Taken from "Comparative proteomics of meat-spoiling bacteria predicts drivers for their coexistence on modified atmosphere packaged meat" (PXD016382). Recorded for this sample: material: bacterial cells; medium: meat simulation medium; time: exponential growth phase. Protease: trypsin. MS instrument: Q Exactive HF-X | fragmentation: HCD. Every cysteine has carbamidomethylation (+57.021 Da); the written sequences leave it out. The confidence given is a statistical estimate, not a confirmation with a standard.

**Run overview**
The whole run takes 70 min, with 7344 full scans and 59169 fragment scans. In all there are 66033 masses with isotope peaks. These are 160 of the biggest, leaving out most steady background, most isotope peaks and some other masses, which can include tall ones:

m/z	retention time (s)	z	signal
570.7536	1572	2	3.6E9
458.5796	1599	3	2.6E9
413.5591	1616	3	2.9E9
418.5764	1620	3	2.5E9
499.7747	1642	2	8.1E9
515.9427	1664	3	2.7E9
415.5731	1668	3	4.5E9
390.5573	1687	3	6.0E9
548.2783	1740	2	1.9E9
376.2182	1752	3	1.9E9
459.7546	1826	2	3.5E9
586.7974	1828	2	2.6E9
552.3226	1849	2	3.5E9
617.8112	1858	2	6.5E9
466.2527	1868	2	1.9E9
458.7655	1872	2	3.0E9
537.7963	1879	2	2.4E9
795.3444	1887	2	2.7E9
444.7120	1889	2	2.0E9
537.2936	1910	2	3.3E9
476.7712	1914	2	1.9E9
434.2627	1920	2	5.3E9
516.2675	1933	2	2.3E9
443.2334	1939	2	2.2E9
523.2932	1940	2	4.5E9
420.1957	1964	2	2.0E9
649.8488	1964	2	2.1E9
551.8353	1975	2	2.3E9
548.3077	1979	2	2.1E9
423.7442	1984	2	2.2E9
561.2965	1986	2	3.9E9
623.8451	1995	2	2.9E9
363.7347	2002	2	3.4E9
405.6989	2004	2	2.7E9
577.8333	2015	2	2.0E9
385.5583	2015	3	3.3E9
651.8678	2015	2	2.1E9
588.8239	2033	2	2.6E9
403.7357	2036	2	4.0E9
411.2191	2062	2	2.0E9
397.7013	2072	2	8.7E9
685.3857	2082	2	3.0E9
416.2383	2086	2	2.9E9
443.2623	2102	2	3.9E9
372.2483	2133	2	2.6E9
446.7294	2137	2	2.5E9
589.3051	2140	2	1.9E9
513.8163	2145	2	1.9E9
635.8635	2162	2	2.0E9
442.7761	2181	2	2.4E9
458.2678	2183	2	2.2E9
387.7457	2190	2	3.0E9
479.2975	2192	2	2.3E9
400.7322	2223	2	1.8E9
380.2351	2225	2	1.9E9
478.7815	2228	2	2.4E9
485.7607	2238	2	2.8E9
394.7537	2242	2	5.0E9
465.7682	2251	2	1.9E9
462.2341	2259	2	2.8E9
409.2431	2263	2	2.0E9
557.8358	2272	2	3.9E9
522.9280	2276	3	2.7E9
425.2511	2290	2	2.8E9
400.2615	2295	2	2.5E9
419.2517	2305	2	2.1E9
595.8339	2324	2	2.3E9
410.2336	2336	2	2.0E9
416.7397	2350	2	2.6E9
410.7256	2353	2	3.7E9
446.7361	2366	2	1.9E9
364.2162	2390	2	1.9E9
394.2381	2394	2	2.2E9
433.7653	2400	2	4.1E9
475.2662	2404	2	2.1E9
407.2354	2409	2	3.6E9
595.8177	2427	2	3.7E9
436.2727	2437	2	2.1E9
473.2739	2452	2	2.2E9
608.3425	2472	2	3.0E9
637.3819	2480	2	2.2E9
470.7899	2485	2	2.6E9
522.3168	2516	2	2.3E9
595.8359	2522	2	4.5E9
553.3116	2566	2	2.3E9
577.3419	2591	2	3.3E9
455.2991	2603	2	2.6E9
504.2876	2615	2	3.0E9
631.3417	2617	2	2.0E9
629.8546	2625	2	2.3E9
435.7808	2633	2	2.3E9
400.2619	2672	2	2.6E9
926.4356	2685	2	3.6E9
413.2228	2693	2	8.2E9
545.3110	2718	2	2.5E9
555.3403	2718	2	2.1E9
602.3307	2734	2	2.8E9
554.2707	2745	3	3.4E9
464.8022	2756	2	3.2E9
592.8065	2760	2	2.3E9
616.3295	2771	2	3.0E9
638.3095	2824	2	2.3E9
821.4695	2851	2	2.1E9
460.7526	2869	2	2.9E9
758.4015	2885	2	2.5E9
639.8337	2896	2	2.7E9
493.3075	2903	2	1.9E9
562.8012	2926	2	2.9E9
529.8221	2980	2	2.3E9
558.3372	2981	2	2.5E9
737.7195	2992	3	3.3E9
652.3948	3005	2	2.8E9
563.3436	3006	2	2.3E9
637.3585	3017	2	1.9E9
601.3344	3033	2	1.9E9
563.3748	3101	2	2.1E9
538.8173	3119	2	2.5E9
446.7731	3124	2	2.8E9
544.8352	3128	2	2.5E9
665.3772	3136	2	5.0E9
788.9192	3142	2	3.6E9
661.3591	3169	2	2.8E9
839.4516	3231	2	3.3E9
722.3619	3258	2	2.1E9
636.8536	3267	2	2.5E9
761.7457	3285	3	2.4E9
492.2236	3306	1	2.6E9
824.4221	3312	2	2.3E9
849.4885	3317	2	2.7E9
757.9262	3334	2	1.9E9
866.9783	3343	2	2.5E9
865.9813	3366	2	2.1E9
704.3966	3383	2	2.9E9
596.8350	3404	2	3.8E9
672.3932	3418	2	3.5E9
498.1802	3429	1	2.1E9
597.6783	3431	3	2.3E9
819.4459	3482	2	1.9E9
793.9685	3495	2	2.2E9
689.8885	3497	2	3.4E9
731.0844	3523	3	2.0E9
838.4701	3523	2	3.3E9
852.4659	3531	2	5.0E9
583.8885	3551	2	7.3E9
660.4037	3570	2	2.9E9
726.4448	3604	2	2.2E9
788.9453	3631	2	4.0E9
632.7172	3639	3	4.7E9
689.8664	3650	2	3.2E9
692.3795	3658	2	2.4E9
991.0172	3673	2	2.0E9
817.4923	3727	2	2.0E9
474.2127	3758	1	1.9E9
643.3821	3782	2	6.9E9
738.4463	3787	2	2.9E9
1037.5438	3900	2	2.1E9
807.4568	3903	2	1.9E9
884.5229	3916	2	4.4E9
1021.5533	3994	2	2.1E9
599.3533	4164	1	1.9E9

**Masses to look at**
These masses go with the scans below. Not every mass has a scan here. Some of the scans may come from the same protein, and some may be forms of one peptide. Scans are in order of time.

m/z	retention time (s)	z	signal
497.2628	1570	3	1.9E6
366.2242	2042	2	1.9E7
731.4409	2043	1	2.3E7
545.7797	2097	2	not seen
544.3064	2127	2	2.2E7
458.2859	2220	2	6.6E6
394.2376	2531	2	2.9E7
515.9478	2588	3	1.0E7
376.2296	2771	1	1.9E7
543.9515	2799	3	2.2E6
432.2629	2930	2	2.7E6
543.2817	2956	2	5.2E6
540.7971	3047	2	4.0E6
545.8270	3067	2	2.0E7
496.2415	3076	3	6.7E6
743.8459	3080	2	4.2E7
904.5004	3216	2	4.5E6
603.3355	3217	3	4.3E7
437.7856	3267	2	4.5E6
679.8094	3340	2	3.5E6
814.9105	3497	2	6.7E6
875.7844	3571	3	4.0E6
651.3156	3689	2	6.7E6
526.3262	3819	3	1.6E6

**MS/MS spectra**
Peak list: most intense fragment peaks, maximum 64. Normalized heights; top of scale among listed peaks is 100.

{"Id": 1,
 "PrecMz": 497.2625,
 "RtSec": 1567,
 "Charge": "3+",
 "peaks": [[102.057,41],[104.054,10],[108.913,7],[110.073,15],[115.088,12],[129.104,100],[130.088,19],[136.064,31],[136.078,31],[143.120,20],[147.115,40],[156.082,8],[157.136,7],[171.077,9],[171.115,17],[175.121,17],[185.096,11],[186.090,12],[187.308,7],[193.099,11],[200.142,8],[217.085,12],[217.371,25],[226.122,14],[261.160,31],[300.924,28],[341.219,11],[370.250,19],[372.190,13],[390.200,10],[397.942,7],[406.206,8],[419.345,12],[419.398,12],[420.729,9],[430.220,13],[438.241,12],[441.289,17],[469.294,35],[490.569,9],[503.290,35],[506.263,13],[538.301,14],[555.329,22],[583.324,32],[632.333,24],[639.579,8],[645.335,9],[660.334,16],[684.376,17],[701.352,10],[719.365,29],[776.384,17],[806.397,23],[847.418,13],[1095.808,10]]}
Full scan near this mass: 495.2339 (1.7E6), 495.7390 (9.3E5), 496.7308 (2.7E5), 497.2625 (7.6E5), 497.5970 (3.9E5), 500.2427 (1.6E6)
Possible sequences:
- KVAAANESSELENK (confident)
Source protein: Putative transporter MmpL family (BTBSAS_40005, A0A2X0SAS8)
Peak labels: 102.057 [Imm-E], 129.104 [y1-H2O], 130.088 [y1-NH3], 147.115 [y1], 261.160 [y2], 370.250 [b4], 372.190 [y3-H2O], 390.200 [y3], 441.289 [b5], 503.290 [y4], 538.301 [b6-NH3], 555.329 [b6], 632.333 [y5], 684.376 [b7], 701.352 [y6-H2O], 719.365 [y6], 806.397 [y7]

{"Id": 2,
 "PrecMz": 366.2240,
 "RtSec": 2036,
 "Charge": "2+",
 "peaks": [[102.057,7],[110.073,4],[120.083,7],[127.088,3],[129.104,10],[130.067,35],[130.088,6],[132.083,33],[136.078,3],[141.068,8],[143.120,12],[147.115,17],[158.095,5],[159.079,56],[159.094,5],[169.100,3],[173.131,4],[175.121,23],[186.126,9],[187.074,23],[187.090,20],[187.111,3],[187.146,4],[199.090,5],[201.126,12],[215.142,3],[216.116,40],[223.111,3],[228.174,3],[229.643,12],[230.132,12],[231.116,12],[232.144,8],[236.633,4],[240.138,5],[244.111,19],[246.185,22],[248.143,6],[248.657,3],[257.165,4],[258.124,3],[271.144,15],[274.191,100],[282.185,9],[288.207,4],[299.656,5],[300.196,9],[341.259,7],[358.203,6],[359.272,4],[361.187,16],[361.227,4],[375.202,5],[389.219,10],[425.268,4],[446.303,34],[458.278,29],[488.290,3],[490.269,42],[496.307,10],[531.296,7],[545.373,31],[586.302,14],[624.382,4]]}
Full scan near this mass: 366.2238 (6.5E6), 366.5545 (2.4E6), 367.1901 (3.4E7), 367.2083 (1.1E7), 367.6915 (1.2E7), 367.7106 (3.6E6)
Possible sequences:
- DAVSIVK (confident)
Source protein: Transport permease protein (tagG, A0A2X0R2S0)
Peak labels: 129.104 [y1-H2O], 130.088 [y1-NH3], 147.115 [y1], 159.079 [a2], 187.074 [b2], 215.142 [y4-NH3²⁺], 228.174 [y2-H2O], 246.185 [y2], 300.196 [y6-NH3²⁺], 359.272 [y3], 446.303 [y4], 545.373 [y5]
Likely interfering peptide: KLVPEGIEGR, 3+, precursor 366.55. Ions: 175.121 [y1], 232.144 [y2], 341.259 [b3], 361.187 [y3], 531.296 [y5], 624.382 [b6]

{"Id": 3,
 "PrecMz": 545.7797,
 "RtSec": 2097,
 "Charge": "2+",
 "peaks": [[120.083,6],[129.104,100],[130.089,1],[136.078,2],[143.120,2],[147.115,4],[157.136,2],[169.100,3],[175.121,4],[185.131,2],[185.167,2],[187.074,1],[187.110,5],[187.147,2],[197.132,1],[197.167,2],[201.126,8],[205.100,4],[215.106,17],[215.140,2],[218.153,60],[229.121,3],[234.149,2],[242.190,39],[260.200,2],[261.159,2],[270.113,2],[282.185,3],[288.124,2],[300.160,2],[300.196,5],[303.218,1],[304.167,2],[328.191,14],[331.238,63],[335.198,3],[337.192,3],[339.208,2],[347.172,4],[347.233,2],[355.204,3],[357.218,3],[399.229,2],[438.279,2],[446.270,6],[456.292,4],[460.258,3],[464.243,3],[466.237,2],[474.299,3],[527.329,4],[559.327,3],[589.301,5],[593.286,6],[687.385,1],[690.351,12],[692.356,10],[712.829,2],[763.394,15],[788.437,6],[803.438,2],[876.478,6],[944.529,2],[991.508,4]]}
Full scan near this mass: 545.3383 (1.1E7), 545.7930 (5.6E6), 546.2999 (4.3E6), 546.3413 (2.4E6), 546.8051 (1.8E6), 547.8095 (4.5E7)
Possible sequences:
- EGTITEIGDR (fairly confident)
Source protein: Putative transporter MmpL family (BTBSAS_40005, A0A2X0SAS8)
Peak labels: 175.121 [y1], 187.074 [b2], 270.113 [b3-H2O], 288.124 [b3], 347.172 [y3], 460.258 [y4], 589.301 [y5], 690.351 [y6], 803.438 [y7]
Likely interfering peptide: VDIAVEETSK, 2+, precursor 545.80. Ions: 147.115 [y1], 215.106 [b2], 234.149 [y2], 328.191 [b3], 335.198 [y3], 399.229 [b4], 464.243 [y4], 593.286 [y5], 692.356 [y6], 763.394 [y7], 876.478 [y8], 991.508 [y9]

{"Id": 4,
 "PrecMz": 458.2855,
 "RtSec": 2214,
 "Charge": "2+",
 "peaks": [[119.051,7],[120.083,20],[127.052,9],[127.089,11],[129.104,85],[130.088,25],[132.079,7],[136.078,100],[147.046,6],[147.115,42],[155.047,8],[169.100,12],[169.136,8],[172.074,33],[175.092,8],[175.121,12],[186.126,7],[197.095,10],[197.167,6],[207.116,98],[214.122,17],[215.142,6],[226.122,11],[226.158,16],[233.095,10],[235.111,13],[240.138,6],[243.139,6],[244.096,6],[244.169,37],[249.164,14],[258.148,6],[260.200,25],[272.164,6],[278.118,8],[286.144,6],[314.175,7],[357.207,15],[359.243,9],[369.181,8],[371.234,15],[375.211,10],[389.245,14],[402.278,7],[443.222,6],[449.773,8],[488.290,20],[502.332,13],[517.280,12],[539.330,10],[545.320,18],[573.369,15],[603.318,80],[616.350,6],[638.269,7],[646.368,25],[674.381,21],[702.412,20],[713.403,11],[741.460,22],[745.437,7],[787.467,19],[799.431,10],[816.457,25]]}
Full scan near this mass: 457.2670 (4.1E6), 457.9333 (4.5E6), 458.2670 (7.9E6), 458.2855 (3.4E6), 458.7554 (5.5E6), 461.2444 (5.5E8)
Possible sequences:
- KLGLDIEK (leaning)
Source protein: CDP-glycerol glycerophosphotransferase family protein (CNY62_04720, A0A1D2KKA5), if the peptide is right
Peak labels: 130.088 [y1-NH3], 147.115 [y1], 258.148 [y2-H2O], 371.234 [y3-H2O], 389.245 [y3], 449.773 [parent-NH3²⁺], 674.381 [y6], 787.467 [y7]

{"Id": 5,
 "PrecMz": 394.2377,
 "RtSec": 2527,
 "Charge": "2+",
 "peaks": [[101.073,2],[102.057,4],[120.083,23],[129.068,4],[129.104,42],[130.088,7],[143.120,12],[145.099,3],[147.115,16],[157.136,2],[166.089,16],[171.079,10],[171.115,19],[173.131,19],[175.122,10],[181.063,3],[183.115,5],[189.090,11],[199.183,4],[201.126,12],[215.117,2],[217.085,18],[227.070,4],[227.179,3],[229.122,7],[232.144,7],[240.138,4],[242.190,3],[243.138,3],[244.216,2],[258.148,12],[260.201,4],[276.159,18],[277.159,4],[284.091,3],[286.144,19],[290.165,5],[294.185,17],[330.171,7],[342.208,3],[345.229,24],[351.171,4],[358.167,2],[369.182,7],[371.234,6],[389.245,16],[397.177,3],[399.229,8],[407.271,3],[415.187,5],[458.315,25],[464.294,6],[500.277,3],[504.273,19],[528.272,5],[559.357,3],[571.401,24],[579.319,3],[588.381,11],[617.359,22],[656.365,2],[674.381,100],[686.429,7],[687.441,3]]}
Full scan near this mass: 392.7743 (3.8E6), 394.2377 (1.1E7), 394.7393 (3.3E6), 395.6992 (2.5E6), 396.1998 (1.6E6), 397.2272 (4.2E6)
Possible sequences:
- LGLDIEK (fairly confident)
Source protein: CDP-glycerol glycerophosphotransferase family protein (CNY62_04720, A0A1D2KKA5)
Peak labels: 102.057 [Imm-E], 129.104 [y1-H2O], 130.088 [y1-NH3], 143.120 [a2], 147.115 [y1], 171.115 [b2], 258.148 [y2-H2O], 276.159 [y2], 286.144 [int. GLD], 342.208 [int. LDI], 358.167 [int. DIE], 371.234 [y3-H2O], 389.245 [y3], 399.229 [b4], 504.273 [y4], 617.359 [y5], 656.365 [y6-H2O], 674.381 [y6]
Likely interfering peptide: TDLLIGR, 2+, precursor 394.24. Ions: 175.122 [y1], 217.085 [b2], 232.144 [y2], 330.171 [b3], 345.229 [y3], 458.315 [y4], 571.401 [y5], 686.429 [y6]

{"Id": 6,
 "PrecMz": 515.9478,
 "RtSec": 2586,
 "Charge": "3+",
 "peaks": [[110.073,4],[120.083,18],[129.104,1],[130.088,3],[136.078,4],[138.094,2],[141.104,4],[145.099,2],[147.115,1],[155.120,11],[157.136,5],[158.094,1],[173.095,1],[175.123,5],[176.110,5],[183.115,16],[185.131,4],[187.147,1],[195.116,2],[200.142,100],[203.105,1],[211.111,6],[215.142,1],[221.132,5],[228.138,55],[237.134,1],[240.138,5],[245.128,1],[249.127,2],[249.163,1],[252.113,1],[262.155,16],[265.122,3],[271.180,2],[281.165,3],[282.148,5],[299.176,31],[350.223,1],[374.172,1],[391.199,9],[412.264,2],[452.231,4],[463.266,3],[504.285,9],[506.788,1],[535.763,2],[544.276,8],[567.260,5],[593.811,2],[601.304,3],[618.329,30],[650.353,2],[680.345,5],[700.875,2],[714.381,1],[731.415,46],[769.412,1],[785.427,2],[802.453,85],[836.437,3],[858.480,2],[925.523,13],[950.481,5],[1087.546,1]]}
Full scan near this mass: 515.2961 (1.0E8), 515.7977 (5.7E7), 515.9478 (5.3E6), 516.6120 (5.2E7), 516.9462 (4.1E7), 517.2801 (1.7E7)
Possible sequences:
- TTYLQTWHGTPLK (tentative)
Source protein: CDP-glycerol glycerophosphotransferase family protein (CNY62_04720, A0A1D2KKA5), if the peptide is right
Peak labels: 110.073 [Imm-H], 129.104 [y1-H2O], 130.088 [y1-NH3], 136.078 [Imm-Y], 147.115 [y1], 203.105 [b2], 249.163 [y5-H2O²⁺], 535.763 [b9-H2O²⁺], 714.381 [y12-NH3²⁺]

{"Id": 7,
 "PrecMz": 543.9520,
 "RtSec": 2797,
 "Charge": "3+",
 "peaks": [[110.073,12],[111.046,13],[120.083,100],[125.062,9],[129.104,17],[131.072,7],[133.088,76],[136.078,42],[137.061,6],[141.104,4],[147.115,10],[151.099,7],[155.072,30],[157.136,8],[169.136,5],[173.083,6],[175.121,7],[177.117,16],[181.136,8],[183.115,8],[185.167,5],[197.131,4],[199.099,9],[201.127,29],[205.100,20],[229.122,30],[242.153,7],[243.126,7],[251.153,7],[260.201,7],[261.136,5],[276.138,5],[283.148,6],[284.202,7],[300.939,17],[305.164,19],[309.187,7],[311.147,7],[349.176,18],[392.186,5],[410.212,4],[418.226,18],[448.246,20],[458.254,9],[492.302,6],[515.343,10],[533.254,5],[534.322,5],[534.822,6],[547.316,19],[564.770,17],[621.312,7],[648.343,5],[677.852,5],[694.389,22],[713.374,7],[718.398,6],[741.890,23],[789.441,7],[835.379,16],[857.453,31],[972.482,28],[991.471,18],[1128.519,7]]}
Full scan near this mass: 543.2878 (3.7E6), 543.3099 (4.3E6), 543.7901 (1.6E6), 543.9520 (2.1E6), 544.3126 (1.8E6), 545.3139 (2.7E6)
Possible sequences:
- FGAILHGVGGSTDGWR (confident)
Source protein: LLM class flavin-dependent oxidoreductase (CNY62_04940, A0A1D2KG42)
Peak labels: 110.073 [Imm-H], 120.083 [Imm-F], 175.121 [y1], 205.100 [b2], 242.153 [int. GAI], 276.138 [b3], 418.226 [y3], 533.254 [y4], 564.770 [y11²⁺], 621.312 [y12²⁺], 677.852 [y13²⁺], 713.374 [y14²⁺], 741.890 [y15²⁺], 835.379 [y8], 991.471 [y10]
Likely interfering peptide: IDYFVVSDK, 2+, precursor 543.29. Ions: 147.115 [y1], 229.122 [b2], 349.176 [y3], 392.186 [b3], 448.246 [y4], 547.316 [y5], 694.389 [y6], 857.453 [y7], 972.482 [y8]

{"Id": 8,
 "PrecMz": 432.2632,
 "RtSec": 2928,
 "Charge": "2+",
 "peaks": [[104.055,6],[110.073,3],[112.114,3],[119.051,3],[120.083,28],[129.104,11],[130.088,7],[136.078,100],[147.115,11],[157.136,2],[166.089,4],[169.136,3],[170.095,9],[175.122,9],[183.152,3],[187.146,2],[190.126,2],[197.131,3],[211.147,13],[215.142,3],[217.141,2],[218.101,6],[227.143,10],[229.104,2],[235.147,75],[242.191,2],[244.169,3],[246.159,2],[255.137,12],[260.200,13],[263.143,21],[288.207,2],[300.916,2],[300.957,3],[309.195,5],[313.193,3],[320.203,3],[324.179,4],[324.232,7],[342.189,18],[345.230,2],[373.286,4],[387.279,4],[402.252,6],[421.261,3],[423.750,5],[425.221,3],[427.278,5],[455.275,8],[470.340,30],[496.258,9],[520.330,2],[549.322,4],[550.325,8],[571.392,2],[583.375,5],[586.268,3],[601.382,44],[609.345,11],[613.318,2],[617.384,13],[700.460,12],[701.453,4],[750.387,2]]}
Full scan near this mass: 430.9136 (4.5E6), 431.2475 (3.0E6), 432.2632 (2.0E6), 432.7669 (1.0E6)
Possible sequences:
- YVMPLIK (confident)
Source protein: YdbS-like PH domain-containing protein (CNY62_09350, A0A1D2KYB3)
Peak labels: 104.055 [Imm-M], 129.104 [y1-H2O], 130.088 [y1-NH3], 136.078 [Imm-Y], 147.115 [y1], 183.152 [int. PL-CO], 211.147 [int. PL], 229.104 [int. MP], 235.147 [a2], 242.191 [y2-H2O], 260.200 [y2], 263.143 [b2], 324.232 [int. PLI], 342.189 [int. MPL], 373.286 [y3], 423.750 [parent-NH3²⁺], 455.275 [int. MPLI], 470.340 [y4], 601.382 [y5]

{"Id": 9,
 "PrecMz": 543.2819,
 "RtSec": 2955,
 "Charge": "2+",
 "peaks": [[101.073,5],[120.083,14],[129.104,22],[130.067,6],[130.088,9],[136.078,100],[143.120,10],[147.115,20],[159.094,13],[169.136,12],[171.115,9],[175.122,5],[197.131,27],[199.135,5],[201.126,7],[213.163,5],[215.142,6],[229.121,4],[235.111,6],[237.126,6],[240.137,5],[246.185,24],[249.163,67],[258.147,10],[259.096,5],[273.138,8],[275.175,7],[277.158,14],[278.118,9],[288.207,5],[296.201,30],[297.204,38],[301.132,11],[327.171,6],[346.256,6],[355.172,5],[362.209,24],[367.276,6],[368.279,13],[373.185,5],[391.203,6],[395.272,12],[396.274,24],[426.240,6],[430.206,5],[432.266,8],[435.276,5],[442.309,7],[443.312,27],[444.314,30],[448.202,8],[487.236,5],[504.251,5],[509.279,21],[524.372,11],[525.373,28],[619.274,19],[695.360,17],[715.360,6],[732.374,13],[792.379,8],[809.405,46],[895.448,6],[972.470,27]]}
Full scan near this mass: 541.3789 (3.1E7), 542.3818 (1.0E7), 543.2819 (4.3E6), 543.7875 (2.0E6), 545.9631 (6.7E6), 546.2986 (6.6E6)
Possible sequences:
- IYNWFSQK (confident)
Source protein: YdbS-like PH domain-containing protein (CNY62_09350, A0A1D2KYB3)
Peak labels: 101.073 [Imm-Q], 120.083 [Imm-F], 129.104 [y1-H2O], 130.088 [y1-NH3], 136.078 [Imm-Y], 147.115 [y1], 159.094 [Imm-W], 235.111 [int. FS], 249.163 [a2], 258.147 [y2-NH3], 273.138 [int. NW-CO], 275.175 [y2], 277.158 [b2], 278.118 [int. YN], 301.132 [int. NW], 362.209 [y3], 391.203 [b3], 448.202 [int. NWF], 509.279 [y4], 695.360 [y5], 792.379 [y6-NH3], 809.405 [y6], 972.470 [y7]

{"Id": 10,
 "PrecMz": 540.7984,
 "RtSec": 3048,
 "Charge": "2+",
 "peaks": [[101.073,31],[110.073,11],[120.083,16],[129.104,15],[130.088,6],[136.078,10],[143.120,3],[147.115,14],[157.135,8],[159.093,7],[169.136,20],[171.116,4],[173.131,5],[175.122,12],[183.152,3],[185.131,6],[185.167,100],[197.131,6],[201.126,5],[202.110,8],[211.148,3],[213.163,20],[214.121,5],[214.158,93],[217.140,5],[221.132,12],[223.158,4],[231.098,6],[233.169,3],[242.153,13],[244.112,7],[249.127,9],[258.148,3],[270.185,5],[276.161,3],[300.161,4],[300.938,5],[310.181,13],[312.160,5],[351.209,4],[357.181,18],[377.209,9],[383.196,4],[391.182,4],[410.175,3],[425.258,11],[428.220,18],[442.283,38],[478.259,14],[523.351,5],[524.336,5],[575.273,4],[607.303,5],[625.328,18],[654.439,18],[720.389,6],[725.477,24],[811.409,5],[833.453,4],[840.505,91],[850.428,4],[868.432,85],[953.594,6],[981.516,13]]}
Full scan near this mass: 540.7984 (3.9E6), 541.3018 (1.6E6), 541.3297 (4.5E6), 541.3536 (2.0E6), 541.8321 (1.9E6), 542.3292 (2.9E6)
Possible sequences:
- VIGWFTTEK (confident)
Source protein: YdbS-like PH domain-containing protein (CNY62_09350, A0A1D2KYB3)
Peak labels: 120.083 [Imm-F], 129.104 [y1-H2O], 130.088 [y1-NH3], 147.115 [y1], 159.093 [Imm-W], 185.167 [a2], 213.163 [b2], 258.148 [y2-H2O], 270.185 [b3], 276.161 [y2], 377.209 [y3], 391.182 [int. GWF], 478.259 [y4], 625.328 [y5], 811.409 [y6], 850.428 [y7-H2O], 868.432 [y7], 981.516 [y8]

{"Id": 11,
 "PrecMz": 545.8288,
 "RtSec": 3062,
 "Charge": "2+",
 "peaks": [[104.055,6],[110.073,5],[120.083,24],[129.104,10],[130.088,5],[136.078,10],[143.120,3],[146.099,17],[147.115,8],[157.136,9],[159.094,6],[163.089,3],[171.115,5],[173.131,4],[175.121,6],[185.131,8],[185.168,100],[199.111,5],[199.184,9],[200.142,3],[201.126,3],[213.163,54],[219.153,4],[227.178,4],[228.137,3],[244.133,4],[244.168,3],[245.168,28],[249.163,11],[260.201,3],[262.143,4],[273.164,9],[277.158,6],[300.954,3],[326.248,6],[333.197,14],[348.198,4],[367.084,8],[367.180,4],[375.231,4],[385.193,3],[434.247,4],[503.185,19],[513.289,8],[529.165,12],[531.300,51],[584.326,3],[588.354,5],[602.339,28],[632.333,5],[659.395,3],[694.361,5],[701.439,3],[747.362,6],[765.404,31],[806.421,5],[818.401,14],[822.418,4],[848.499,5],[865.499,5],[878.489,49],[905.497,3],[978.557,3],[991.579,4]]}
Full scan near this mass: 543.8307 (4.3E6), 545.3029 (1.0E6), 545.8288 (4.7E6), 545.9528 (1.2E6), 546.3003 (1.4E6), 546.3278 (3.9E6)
Possible sequences:
- VILYAPTWK (confident)
Source protein: CDP-glycerol glycerophosphotransferase family protein (CNY62_04720, A0A1D2KKA5)
Peak labels: 129.104 [y1-H2O], 130.088 [y1-NH3], 136.078 [Imm-Y], 147.115 [y1], 159.094 [Imm-W], 171.115 [int. PT-CO], 185.168 [a2], 199.111 [int. PT], 199.184 [int. IL-CO], 213.163 [b2], 227.178 [int. IL], 249.163 [int. LY-CO], 277.158 [int. LY], 326.248 [b3], 333.197 [y2], 348.198 [int. LYA], 367.180 [int. PTW-H2O], 385.193 [int. PTW], 434.247 [y3], 513.289 [y4-H2O], 531.300 [y4], 584.326 [y5-H2O], 602.339 [y5], 765.404 [y6], 878.489 [y7], 991.579 [y8]

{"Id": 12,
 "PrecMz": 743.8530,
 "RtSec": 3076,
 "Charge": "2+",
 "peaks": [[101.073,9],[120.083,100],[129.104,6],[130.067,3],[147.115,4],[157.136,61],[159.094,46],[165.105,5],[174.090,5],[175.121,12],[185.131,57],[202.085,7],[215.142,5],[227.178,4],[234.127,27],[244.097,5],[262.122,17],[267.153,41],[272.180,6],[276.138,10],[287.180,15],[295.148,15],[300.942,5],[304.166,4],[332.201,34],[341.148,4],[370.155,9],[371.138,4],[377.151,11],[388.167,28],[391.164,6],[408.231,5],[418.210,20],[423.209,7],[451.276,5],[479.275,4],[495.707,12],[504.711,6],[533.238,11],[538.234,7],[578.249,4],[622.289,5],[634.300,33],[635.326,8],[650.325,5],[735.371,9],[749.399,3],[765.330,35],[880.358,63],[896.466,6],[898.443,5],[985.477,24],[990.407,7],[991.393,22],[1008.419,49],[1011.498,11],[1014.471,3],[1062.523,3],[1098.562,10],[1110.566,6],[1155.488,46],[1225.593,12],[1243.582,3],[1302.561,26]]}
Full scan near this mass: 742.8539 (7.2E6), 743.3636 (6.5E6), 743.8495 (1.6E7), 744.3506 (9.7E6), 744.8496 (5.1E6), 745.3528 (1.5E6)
Possible sequences:
- NFDVDFVDEMKK (fairly confident)
Source protein: CDP-glycerol glycerophosphotransferase family protein (CNY62_04720, A0A1D2KKA5)
Peak labels: 120.083 [Imm-F], 129.104 [y1-H2O], 147.115 [y1], 234.127 [a2], 262.122 [b2], 377.151 [b3], 650.325 [y5], 749.399 [y6], 896.466 [y7], 1011.498 [y8], 1110.566 [y9], 1225.593 [y10]
Likely interfering peptide: NSWISYTPENFK, 2+, precursor 743.36. Ions: 202.085 [b2], 388.167 [b3], 408.231 [y3], 898.443 [y7], 985.477 [y8], 1098.562 [y9]

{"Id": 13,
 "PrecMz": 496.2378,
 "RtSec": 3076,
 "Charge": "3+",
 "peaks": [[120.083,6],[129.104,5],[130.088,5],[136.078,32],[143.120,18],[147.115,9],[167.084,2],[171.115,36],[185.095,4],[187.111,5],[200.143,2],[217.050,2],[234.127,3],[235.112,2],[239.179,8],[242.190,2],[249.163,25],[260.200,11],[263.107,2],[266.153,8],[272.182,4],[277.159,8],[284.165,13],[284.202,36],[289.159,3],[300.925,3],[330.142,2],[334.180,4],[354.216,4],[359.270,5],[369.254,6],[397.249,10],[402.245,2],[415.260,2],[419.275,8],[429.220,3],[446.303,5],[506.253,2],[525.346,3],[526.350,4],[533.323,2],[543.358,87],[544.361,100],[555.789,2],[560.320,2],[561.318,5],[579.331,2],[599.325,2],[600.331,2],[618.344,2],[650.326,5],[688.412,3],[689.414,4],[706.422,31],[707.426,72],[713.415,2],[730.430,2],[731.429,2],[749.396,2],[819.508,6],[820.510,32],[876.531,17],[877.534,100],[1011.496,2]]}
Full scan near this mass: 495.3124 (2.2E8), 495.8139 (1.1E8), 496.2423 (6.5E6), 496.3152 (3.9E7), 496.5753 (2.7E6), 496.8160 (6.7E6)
The same neutral mass as scan 12, in a different charge state and at about the same time. The peaks in common include that scan's y1, y5, y6 and y8.
Possible sequences:
- NFDVDFVDEMKK (fairly confident)
Source protein: CDP-glycerol glycerophosphotransferase family protein (CNY62_04720, A0A1D2KKA5)
Peak labels: 120.083 [Imm-F], 129.104 [y1-H2O], 130.088 [y1-NH3], 147.115 [y1], 234.127 [a2], 506.253 [y8²⁺], 555.789 [y9²⁺], 650.326 [y5], 749.396 [y6], 1011.496 [y8]
Likely interfering peptide: LGLYPSVLK, 2+, precursor 495.31. Ions: 171.115 [b2], 260.200 [y2], 284.202 [b3], 359.270 [y3], 446.303 [y4], 543.358 [y5], 706.422 [y6], 819.508 [y7], 876.531 [y8]

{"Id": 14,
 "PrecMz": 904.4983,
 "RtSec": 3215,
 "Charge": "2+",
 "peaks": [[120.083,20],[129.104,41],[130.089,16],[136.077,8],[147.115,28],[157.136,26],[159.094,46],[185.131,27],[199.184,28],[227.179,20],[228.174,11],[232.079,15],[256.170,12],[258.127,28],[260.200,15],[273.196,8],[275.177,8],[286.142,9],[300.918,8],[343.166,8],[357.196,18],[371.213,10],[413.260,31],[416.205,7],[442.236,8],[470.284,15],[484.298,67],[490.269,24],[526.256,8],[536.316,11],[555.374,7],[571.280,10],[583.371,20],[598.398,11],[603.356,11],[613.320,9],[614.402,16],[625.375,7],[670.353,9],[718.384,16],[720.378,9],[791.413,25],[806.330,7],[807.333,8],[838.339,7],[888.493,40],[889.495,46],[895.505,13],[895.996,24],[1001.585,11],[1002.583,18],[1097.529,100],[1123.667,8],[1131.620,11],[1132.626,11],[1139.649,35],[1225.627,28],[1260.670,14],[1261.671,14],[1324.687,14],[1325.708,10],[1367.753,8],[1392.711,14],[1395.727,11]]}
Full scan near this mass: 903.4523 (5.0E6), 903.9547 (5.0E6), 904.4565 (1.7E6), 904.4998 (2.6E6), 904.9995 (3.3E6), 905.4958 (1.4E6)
Possible sequences:
- LIWAVKPGYEDEFIK (confident)
Source protein: CDP-glycerol glycerophosphotransferase family protein (CNY62_04720, A0A1D2KKA5)
Peak labels: 120.083 [Imm-F], 129.104 [y1-H2O], 130.089 [y1-NH3], 136.077 [Imm-Y], 147.115 [y1], 159.094 [Imm-W], 199.184 [a2], 227.179 [b2], 228.174 [int. VK], 258.127 [int. WA], 260.200 [y2], 357.196 [int. WAV], 371.213 [int. IWA], 413.260 [b3], 470.284 [int. IWAV], 484.298 [b4], 536.316 [y4], 555.374 [a5], 583.371 [b5], 613.320 [y10²⁺], 791.413 [y13²⁺], 1097.529 [y9], 1139.649 [b10-H2O], 1225.627 [y10], 1324.687 [y11], 1395.727 [y12]
Likely interfering peptide: AIACMEEIGIDISQQK, 2+, precursor 903.45. Ions: 185.131 [b2], 256.170 [b3], 275.177 [y2], 416.205 [b4], 490.269 [y4], 603.356 [y5], 718.384 [y6], 888.493 [y8]

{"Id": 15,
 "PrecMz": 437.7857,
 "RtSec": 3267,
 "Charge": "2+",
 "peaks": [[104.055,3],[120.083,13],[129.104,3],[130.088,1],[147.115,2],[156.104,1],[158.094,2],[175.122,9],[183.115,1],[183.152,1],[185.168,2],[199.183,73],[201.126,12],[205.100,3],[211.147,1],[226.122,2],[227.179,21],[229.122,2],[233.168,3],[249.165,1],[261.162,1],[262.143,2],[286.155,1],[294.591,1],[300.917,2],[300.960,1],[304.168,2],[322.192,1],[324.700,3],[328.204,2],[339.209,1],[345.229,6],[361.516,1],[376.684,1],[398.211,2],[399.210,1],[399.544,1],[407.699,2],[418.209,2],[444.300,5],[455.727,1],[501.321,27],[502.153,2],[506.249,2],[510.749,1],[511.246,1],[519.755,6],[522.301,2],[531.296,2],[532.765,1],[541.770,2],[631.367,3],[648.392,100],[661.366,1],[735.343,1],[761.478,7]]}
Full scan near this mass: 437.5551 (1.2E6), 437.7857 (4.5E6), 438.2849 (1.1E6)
Possible sequences:
- LIFGVGLR (confident)
Source protein: Transport permease protein (tagG, A0A2X0R2S0)
Peak labels: 120.083 [Imm-F], 158.094 [y1-NH3], 175.122 [y1], 199.183 [a2], 205.100 [int. FG], 227.179 [b2], 233.168 [int. IF-CO], 261.162 [int. IF], 304.168 [int. FGV], 324.700 [y6²⁺], 328.204 [y3-NH3], 345.229 [y3], 444.300 [y4], 501.321 [y5], 631.367 [y6-NH3], 648.392 [y6], 761.478 [y7]

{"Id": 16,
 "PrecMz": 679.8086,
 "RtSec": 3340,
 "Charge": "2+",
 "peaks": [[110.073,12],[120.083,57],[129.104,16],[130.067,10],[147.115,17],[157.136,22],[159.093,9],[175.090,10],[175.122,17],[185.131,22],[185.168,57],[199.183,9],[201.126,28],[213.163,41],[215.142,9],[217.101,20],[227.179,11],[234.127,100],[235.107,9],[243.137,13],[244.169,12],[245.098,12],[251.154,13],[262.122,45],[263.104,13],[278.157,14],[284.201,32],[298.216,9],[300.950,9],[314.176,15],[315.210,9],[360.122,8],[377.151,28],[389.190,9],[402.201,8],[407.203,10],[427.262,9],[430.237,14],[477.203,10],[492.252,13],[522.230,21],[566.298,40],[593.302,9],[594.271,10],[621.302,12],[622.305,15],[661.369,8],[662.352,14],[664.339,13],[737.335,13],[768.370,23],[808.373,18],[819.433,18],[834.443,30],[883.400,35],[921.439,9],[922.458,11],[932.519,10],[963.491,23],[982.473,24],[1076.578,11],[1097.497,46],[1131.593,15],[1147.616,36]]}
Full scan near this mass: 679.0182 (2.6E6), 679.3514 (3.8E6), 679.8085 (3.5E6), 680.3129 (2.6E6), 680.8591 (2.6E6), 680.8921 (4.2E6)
Compared with scan 12, this peptide measures about 128.09 Da lighter. Recurring here: scan 12's b2, b3 and y1. Shifted by that mass: scan 12's y5 to 522.230 (y4 here), y6 to 621.302 (y5 here), y7 to 768.370 (y6 here), y8 to 883.400 (y7 here), y9 to 982.473 (y8 here).
Possible sequences:
- NFDVDFVDEMK (confident)
Source protein: CDP-glycerol glycerophosphotransferase family protein (CNY62_04720, A0A1D2KKA5)
Peak labels: 120.083 [Imm-F], 129.104 [y1-H2O], 147.115 [y1], 234.127 [a2], 245.098 [b2-NH3], 262.122 [b2], 278.157 [y2], 360.122 [b3-NH3], 377.151 [b3], 389.190 [y3-H2O], 407.203 [y3], 477.203 [int. FDVD], 522.230 [y4], 621.302 [y5], 768.370 [y6], 883.400 [y7], 982.473 [y8], 1097.497 [y9]
Likely interfering peptide: AILELGGVADVSSK, 2+, precursor 679.89. Ions: 185.131 [b2], 298.216 [b3], 427.262 [b4], 819.433 [y9], 932.519 [y10]

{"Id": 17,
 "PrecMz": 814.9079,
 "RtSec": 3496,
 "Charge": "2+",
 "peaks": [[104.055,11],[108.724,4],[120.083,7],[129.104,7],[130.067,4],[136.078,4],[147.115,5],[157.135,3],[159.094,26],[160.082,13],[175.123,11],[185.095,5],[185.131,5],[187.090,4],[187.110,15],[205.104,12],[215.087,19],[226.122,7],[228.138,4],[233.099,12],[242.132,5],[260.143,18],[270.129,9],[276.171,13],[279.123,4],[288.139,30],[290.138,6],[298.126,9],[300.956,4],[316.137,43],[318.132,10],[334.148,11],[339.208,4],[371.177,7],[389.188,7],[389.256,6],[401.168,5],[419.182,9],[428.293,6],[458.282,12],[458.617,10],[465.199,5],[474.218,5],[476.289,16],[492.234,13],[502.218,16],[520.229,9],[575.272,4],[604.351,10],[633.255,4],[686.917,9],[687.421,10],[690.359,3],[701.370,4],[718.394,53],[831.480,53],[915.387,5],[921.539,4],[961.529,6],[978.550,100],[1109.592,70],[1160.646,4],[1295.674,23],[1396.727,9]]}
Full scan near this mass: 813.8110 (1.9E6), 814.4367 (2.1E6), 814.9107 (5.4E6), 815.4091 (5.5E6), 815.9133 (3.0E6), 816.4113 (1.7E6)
Possible sequences:
- MTTWMFINQSITR (confident)
Source protein: Transport permease protein (tagG, A0A2X0R2S0)
Peak labels: 104.055 [Imm-M], 120.083 [Imm-F], 159.094 [Imm-W], 175.123 [y1], 205.104 [a2], 215.087 [b2-H2O], 228.138 [int. IN], 233.099 [b2], 260.143 [int. TW-CO], 270.129 [int. TW-H2O], 276.171 [y2], 288.139 [int. TW], 290.138 [int. WM-CO], 316.137 [b3-H2O], 318.132 [int. WM], 334.148 [b3], 371.177 [int. TTW-H2O], 389.188 [int. TTW], 389.256 [y3], 401.168 [int. TWM-H2O], 419.182 [int. TWM], 458.282 [y4-H2O], 465.199 [int. WMF], 476.289 [y4], 492.234 [a4], 502.218 [b4-H2O], 520.229 [b4], 604.351 [y5], 633.255 [b5-H2O], 690.359 [y11-NH3²⁺], 701.370 [y6-NH3], 718.394 [y6], 831.480 [y7], 961.529 [y8-NH3], 978.550 [y8], 1109.592 [y9], 1295.674 [y10], 1396.727 [y11]

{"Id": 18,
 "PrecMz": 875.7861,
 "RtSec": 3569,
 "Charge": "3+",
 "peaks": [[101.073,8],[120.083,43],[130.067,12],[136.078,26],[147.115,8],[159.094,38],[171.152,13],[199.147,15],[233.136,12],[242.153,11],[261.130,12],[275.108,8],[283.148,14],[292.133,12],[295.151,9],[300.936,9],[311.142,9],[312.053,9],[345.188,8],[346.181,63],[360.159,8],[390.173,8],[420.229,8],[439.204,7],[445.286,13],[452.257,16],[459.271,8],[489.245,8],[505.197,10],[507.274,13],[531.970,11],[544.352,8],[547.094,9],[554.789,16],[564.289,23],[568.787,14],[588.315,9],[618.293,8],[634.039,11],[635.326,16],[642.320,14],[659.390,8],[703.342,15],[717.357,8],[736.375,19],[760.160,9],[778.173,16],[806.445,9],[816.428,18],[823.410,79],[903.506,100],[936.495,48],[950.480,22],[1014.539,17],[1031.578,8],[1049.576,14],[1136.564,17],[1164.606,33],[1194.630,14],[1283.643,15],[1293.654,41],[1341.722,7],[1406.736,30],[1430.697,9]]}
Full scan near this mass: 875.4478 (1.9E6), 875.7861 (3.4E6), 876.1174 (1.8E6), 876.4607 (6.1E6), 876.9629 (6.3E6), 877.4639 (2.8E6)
Possible sequences:
- IQSIHDQQWFFYQPFDVVQAK as its M+1 isotope (confident)
Source protein: YdbS-like PH domain-containing protein (CNY62_09350, A0A1D2KYB3)
Peak labels: 101.073 [Imm-Q], 120.083 [Imm-F], 136.078 [Imm-Y], 147.115 [y1], 159.094 [Imm-W], 242.153 [b2], 360.159 [int. PFD], 439.204 [int. FYQ], 445.286 [y4], 452.257 [y8²⁺], 544.352 [y5], 568.787 [b9²⁺], 642.320 [b10²⁺], 736.375 [y12-NH3²⁺], 806.445 [y7], 903.506 [y8], 950.480 [b8], 1014.539 [y9-NH3], 1136.564 [b9], 1194.630 [y10], 1283.643 [b10], 1430.697 [b11]

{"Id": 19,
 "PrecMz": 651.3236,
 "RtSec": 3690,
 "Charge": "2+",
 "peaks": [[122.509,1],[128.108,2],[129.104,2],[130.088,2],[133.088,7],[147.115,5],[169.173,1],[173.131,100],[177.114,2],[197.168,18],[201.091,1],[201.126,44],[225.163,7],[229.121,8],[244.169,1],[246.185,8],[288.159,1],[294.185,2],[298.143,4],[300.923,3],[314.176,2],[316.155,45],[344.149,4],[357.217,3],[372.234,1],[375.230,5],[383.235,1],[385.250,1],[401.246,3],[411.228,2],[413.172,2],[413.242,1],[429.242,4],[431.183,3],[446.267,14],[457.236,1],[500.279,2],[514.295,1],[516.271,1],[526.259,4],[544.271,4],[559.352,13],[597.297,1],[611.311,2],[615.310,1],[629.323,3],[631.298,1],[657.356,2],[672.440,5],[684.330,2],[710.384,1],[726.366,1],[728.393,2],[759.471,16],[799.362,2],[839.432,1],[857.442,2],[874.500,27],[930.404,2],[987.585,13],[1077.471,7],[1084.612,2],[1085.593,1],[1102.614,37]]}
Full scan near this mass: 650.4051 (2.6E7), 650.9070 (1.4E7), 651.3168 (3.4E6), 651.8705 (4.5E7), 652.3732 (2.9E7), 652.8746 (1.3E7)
Possible sequences:
- SEQPMANPADLK as its M+1 isotope (tentative)
Source protein: Putative transporter MmpL family (BTBSAS_40005, A0A2X0SAS8), if the peptide is right
Peak labels: 129.104 [y1-H2O], 130.088 [y1-NH3], 147.115 [y1], 357.217 [y3-H2O], 375.230 [y3], 429.242 [y4-NH3], 446.267 [y4], 657.356 [y6], 710.384 [y7-H2O], 728.393 [y7]

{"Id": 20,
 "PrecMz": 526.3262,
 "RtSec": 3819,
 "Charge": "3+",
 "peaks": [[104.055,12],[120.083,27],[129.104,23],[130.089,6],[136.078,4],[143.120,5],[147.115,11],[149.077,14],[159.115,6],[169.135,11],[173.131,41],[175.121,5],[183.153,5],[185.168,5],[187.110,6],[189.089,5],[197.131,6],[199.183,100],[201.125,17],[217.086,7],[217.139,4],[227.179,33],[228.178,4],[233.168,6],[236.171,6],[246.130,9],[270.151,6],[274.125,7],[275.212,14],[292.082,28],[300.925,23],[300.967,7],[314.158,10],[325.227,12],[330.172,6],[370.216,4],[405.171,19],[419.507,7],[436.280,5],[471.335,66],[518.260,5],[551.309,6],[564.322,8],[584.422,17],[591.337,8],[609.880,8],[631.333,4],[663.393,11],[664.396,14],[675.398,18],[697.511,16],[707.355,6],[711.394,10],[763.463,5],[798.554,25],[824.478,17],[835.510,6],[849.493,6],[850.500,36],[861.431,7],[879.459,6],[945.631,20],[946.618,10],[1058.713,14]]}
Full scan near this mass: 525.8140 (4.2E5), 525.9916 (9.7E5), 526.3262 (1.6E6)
Possible sequences:
- LIMCLFTLLPVKK as its M+1 isotope (confident)
Source protein: CDP-glycerol glycerophosphotransferase family protein (CNY62_04720, A0A1D2KKA5)
Peak labels: 104.055 [Imm-M], 120.083 [Imm-F], 129.104 [y1-H2O], 130.089 [y1-NH3], 147.115 [y1], 169.135 [int. PV-CO], 197.131 [int. PV], 199.183 [a2], 227.179 [b2], 236.171 [y4²⁺], 246.130 [int. CL-CO], 274.125 [int. CL], 275.212 [y2], 292.082 [int. MC], 325.227 [int. PVK], 405.171 [int. IMC], 471.335 [y4], 584.422 [y5], 609.880 [y10²⁺], 631.333 [b5], 675.398 [y11²⁺], 697.511 [y6], 798.554 [y7], 879.459 [b7], 945.631 [y8], 1058.713 [y9]

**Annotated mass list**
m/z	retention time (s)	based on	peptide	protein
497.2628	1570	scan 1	KVAAANESSELENK	Putative transporter MmpL family (A0A2X0SAS8)
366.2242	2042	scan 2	DAVSIVK	tagG
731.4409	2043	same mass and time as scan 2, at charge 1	DAVSIVK	tagG
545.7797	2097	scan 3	EGTITEIGDR	Putative transporter MmpL family (A0A2X0SAS8)
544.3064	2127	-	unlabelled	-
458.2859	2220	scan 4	KLGLDIEK (uncertain)	CDP-glycerol glycerophosphotransferase family protein (A0A1D2KKA5), if the peptide is right
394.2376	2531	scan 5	LGLDIEK	CDP-glycerol glycerophosphotransferase family protein (A0A1D2KKA5)
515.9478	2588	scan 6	TTYLQTWHGTPLK (uncertain)	CDP-glycerol glycerophosphotransferase family protein (A0A1D2KKA5), if the peptide is right
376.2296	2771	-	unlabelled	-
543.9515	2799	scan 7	FGAILHGVGGSTDGWR	LLM class flavin-dependent oxidoreductase (A0A1D2KG42)
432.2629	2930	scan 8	YVMPLIK	YdbS-like PH domain-containing protein (A0A1D2KYB3)
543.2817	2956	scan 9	IYNWFSQK	YdbS-like PH domain-containing protein (A0A1D2KYB3)
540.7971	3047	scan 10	VIGWFTTEK	YdbS-like PH domain-containing protein (A0A1D2KYB3)
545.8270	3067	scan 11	VILYAPTWK	CDP-glycerol glycerophosphotransferase family protein (A0A1D2KKA5)
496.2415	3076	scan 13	NFDVDFVDEMKK	CDP-glycerol glycerophosphotransferase family protein (A0A1D2KKA5)
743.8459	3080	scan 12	NFDVDFVDEMKK	CDP-glycerol glycerophosphotransferase family protein (A0A1D2KKA5)
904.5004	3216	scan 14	LIWAVKPGYEDEFIK	CDP-glycerol glycerophosphotransferase family protein (A0A1D2KKA5)
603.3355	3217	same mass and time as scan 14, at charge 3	LIWAVKPGYEDEFIK	CDP-glycerol glycerophosphotransferase family protein (A0A1D2KKA5)
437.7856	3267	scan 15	LIFGVGLR	tagG
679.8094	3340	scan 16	NFDVDFVDEMK	CDP-glycerol glycerophosphotransferase family protein (A0A1D2KKA5)
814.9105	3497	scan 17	MTTWMFINQSITR	tagG
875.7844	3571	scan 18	IQSIHDQQWFFYQPFDVVQAK as its M+1 isotope	YdbS-like PH domain-containing protein (A0A1D2KYB3)
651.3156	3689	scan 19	SEQPMANPADLK as its M+1 isotope (only a guess)	Putative transporter MmpL family (A0A2X0SAS8), if the peptide is right
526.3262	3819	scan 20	LIMCLFTLLPVKK as its M+1 isotope	CDP-glycerol glycerophosphotransferase family protein (A0A1D2KKA5)

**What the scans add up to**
- Scans 1 and 3: 2 peptides of Putative transporter MmpL family (BTBSAS_40005, A0A2X0SAS8). These scans cover residues 137-146 and 832-845 of its 1037 residues. Scan 19 may belong here too.
- Scans 2, 15 and 17: 3 peptides of Transport permease protein (tagG, A0A2X0R2S0). These scans cover residues 3-9, 53-60 and 79-91 of its 268 residues.
- Scans 5, 11, 12, 13, 14, 16 and 20: 6 peptides of CDP-glycerol glycerophosphotransferase family protein (CNY62_04720, A0A1D2KKA5). These scans cover residues 8-20, 54-68, 121-127, 187-198 and 208-216 of its 384 residues. Scans 4 and 6 may belong here too.
- Scans 8, 9, 10 and 18: 4 peptides of YdbS-like PH domain-containing protein (CNY62_09350, A0A1D2KYB3). These scans cover residues 99-119, 322-328, 418-426 and 478-485 of its 485 residues.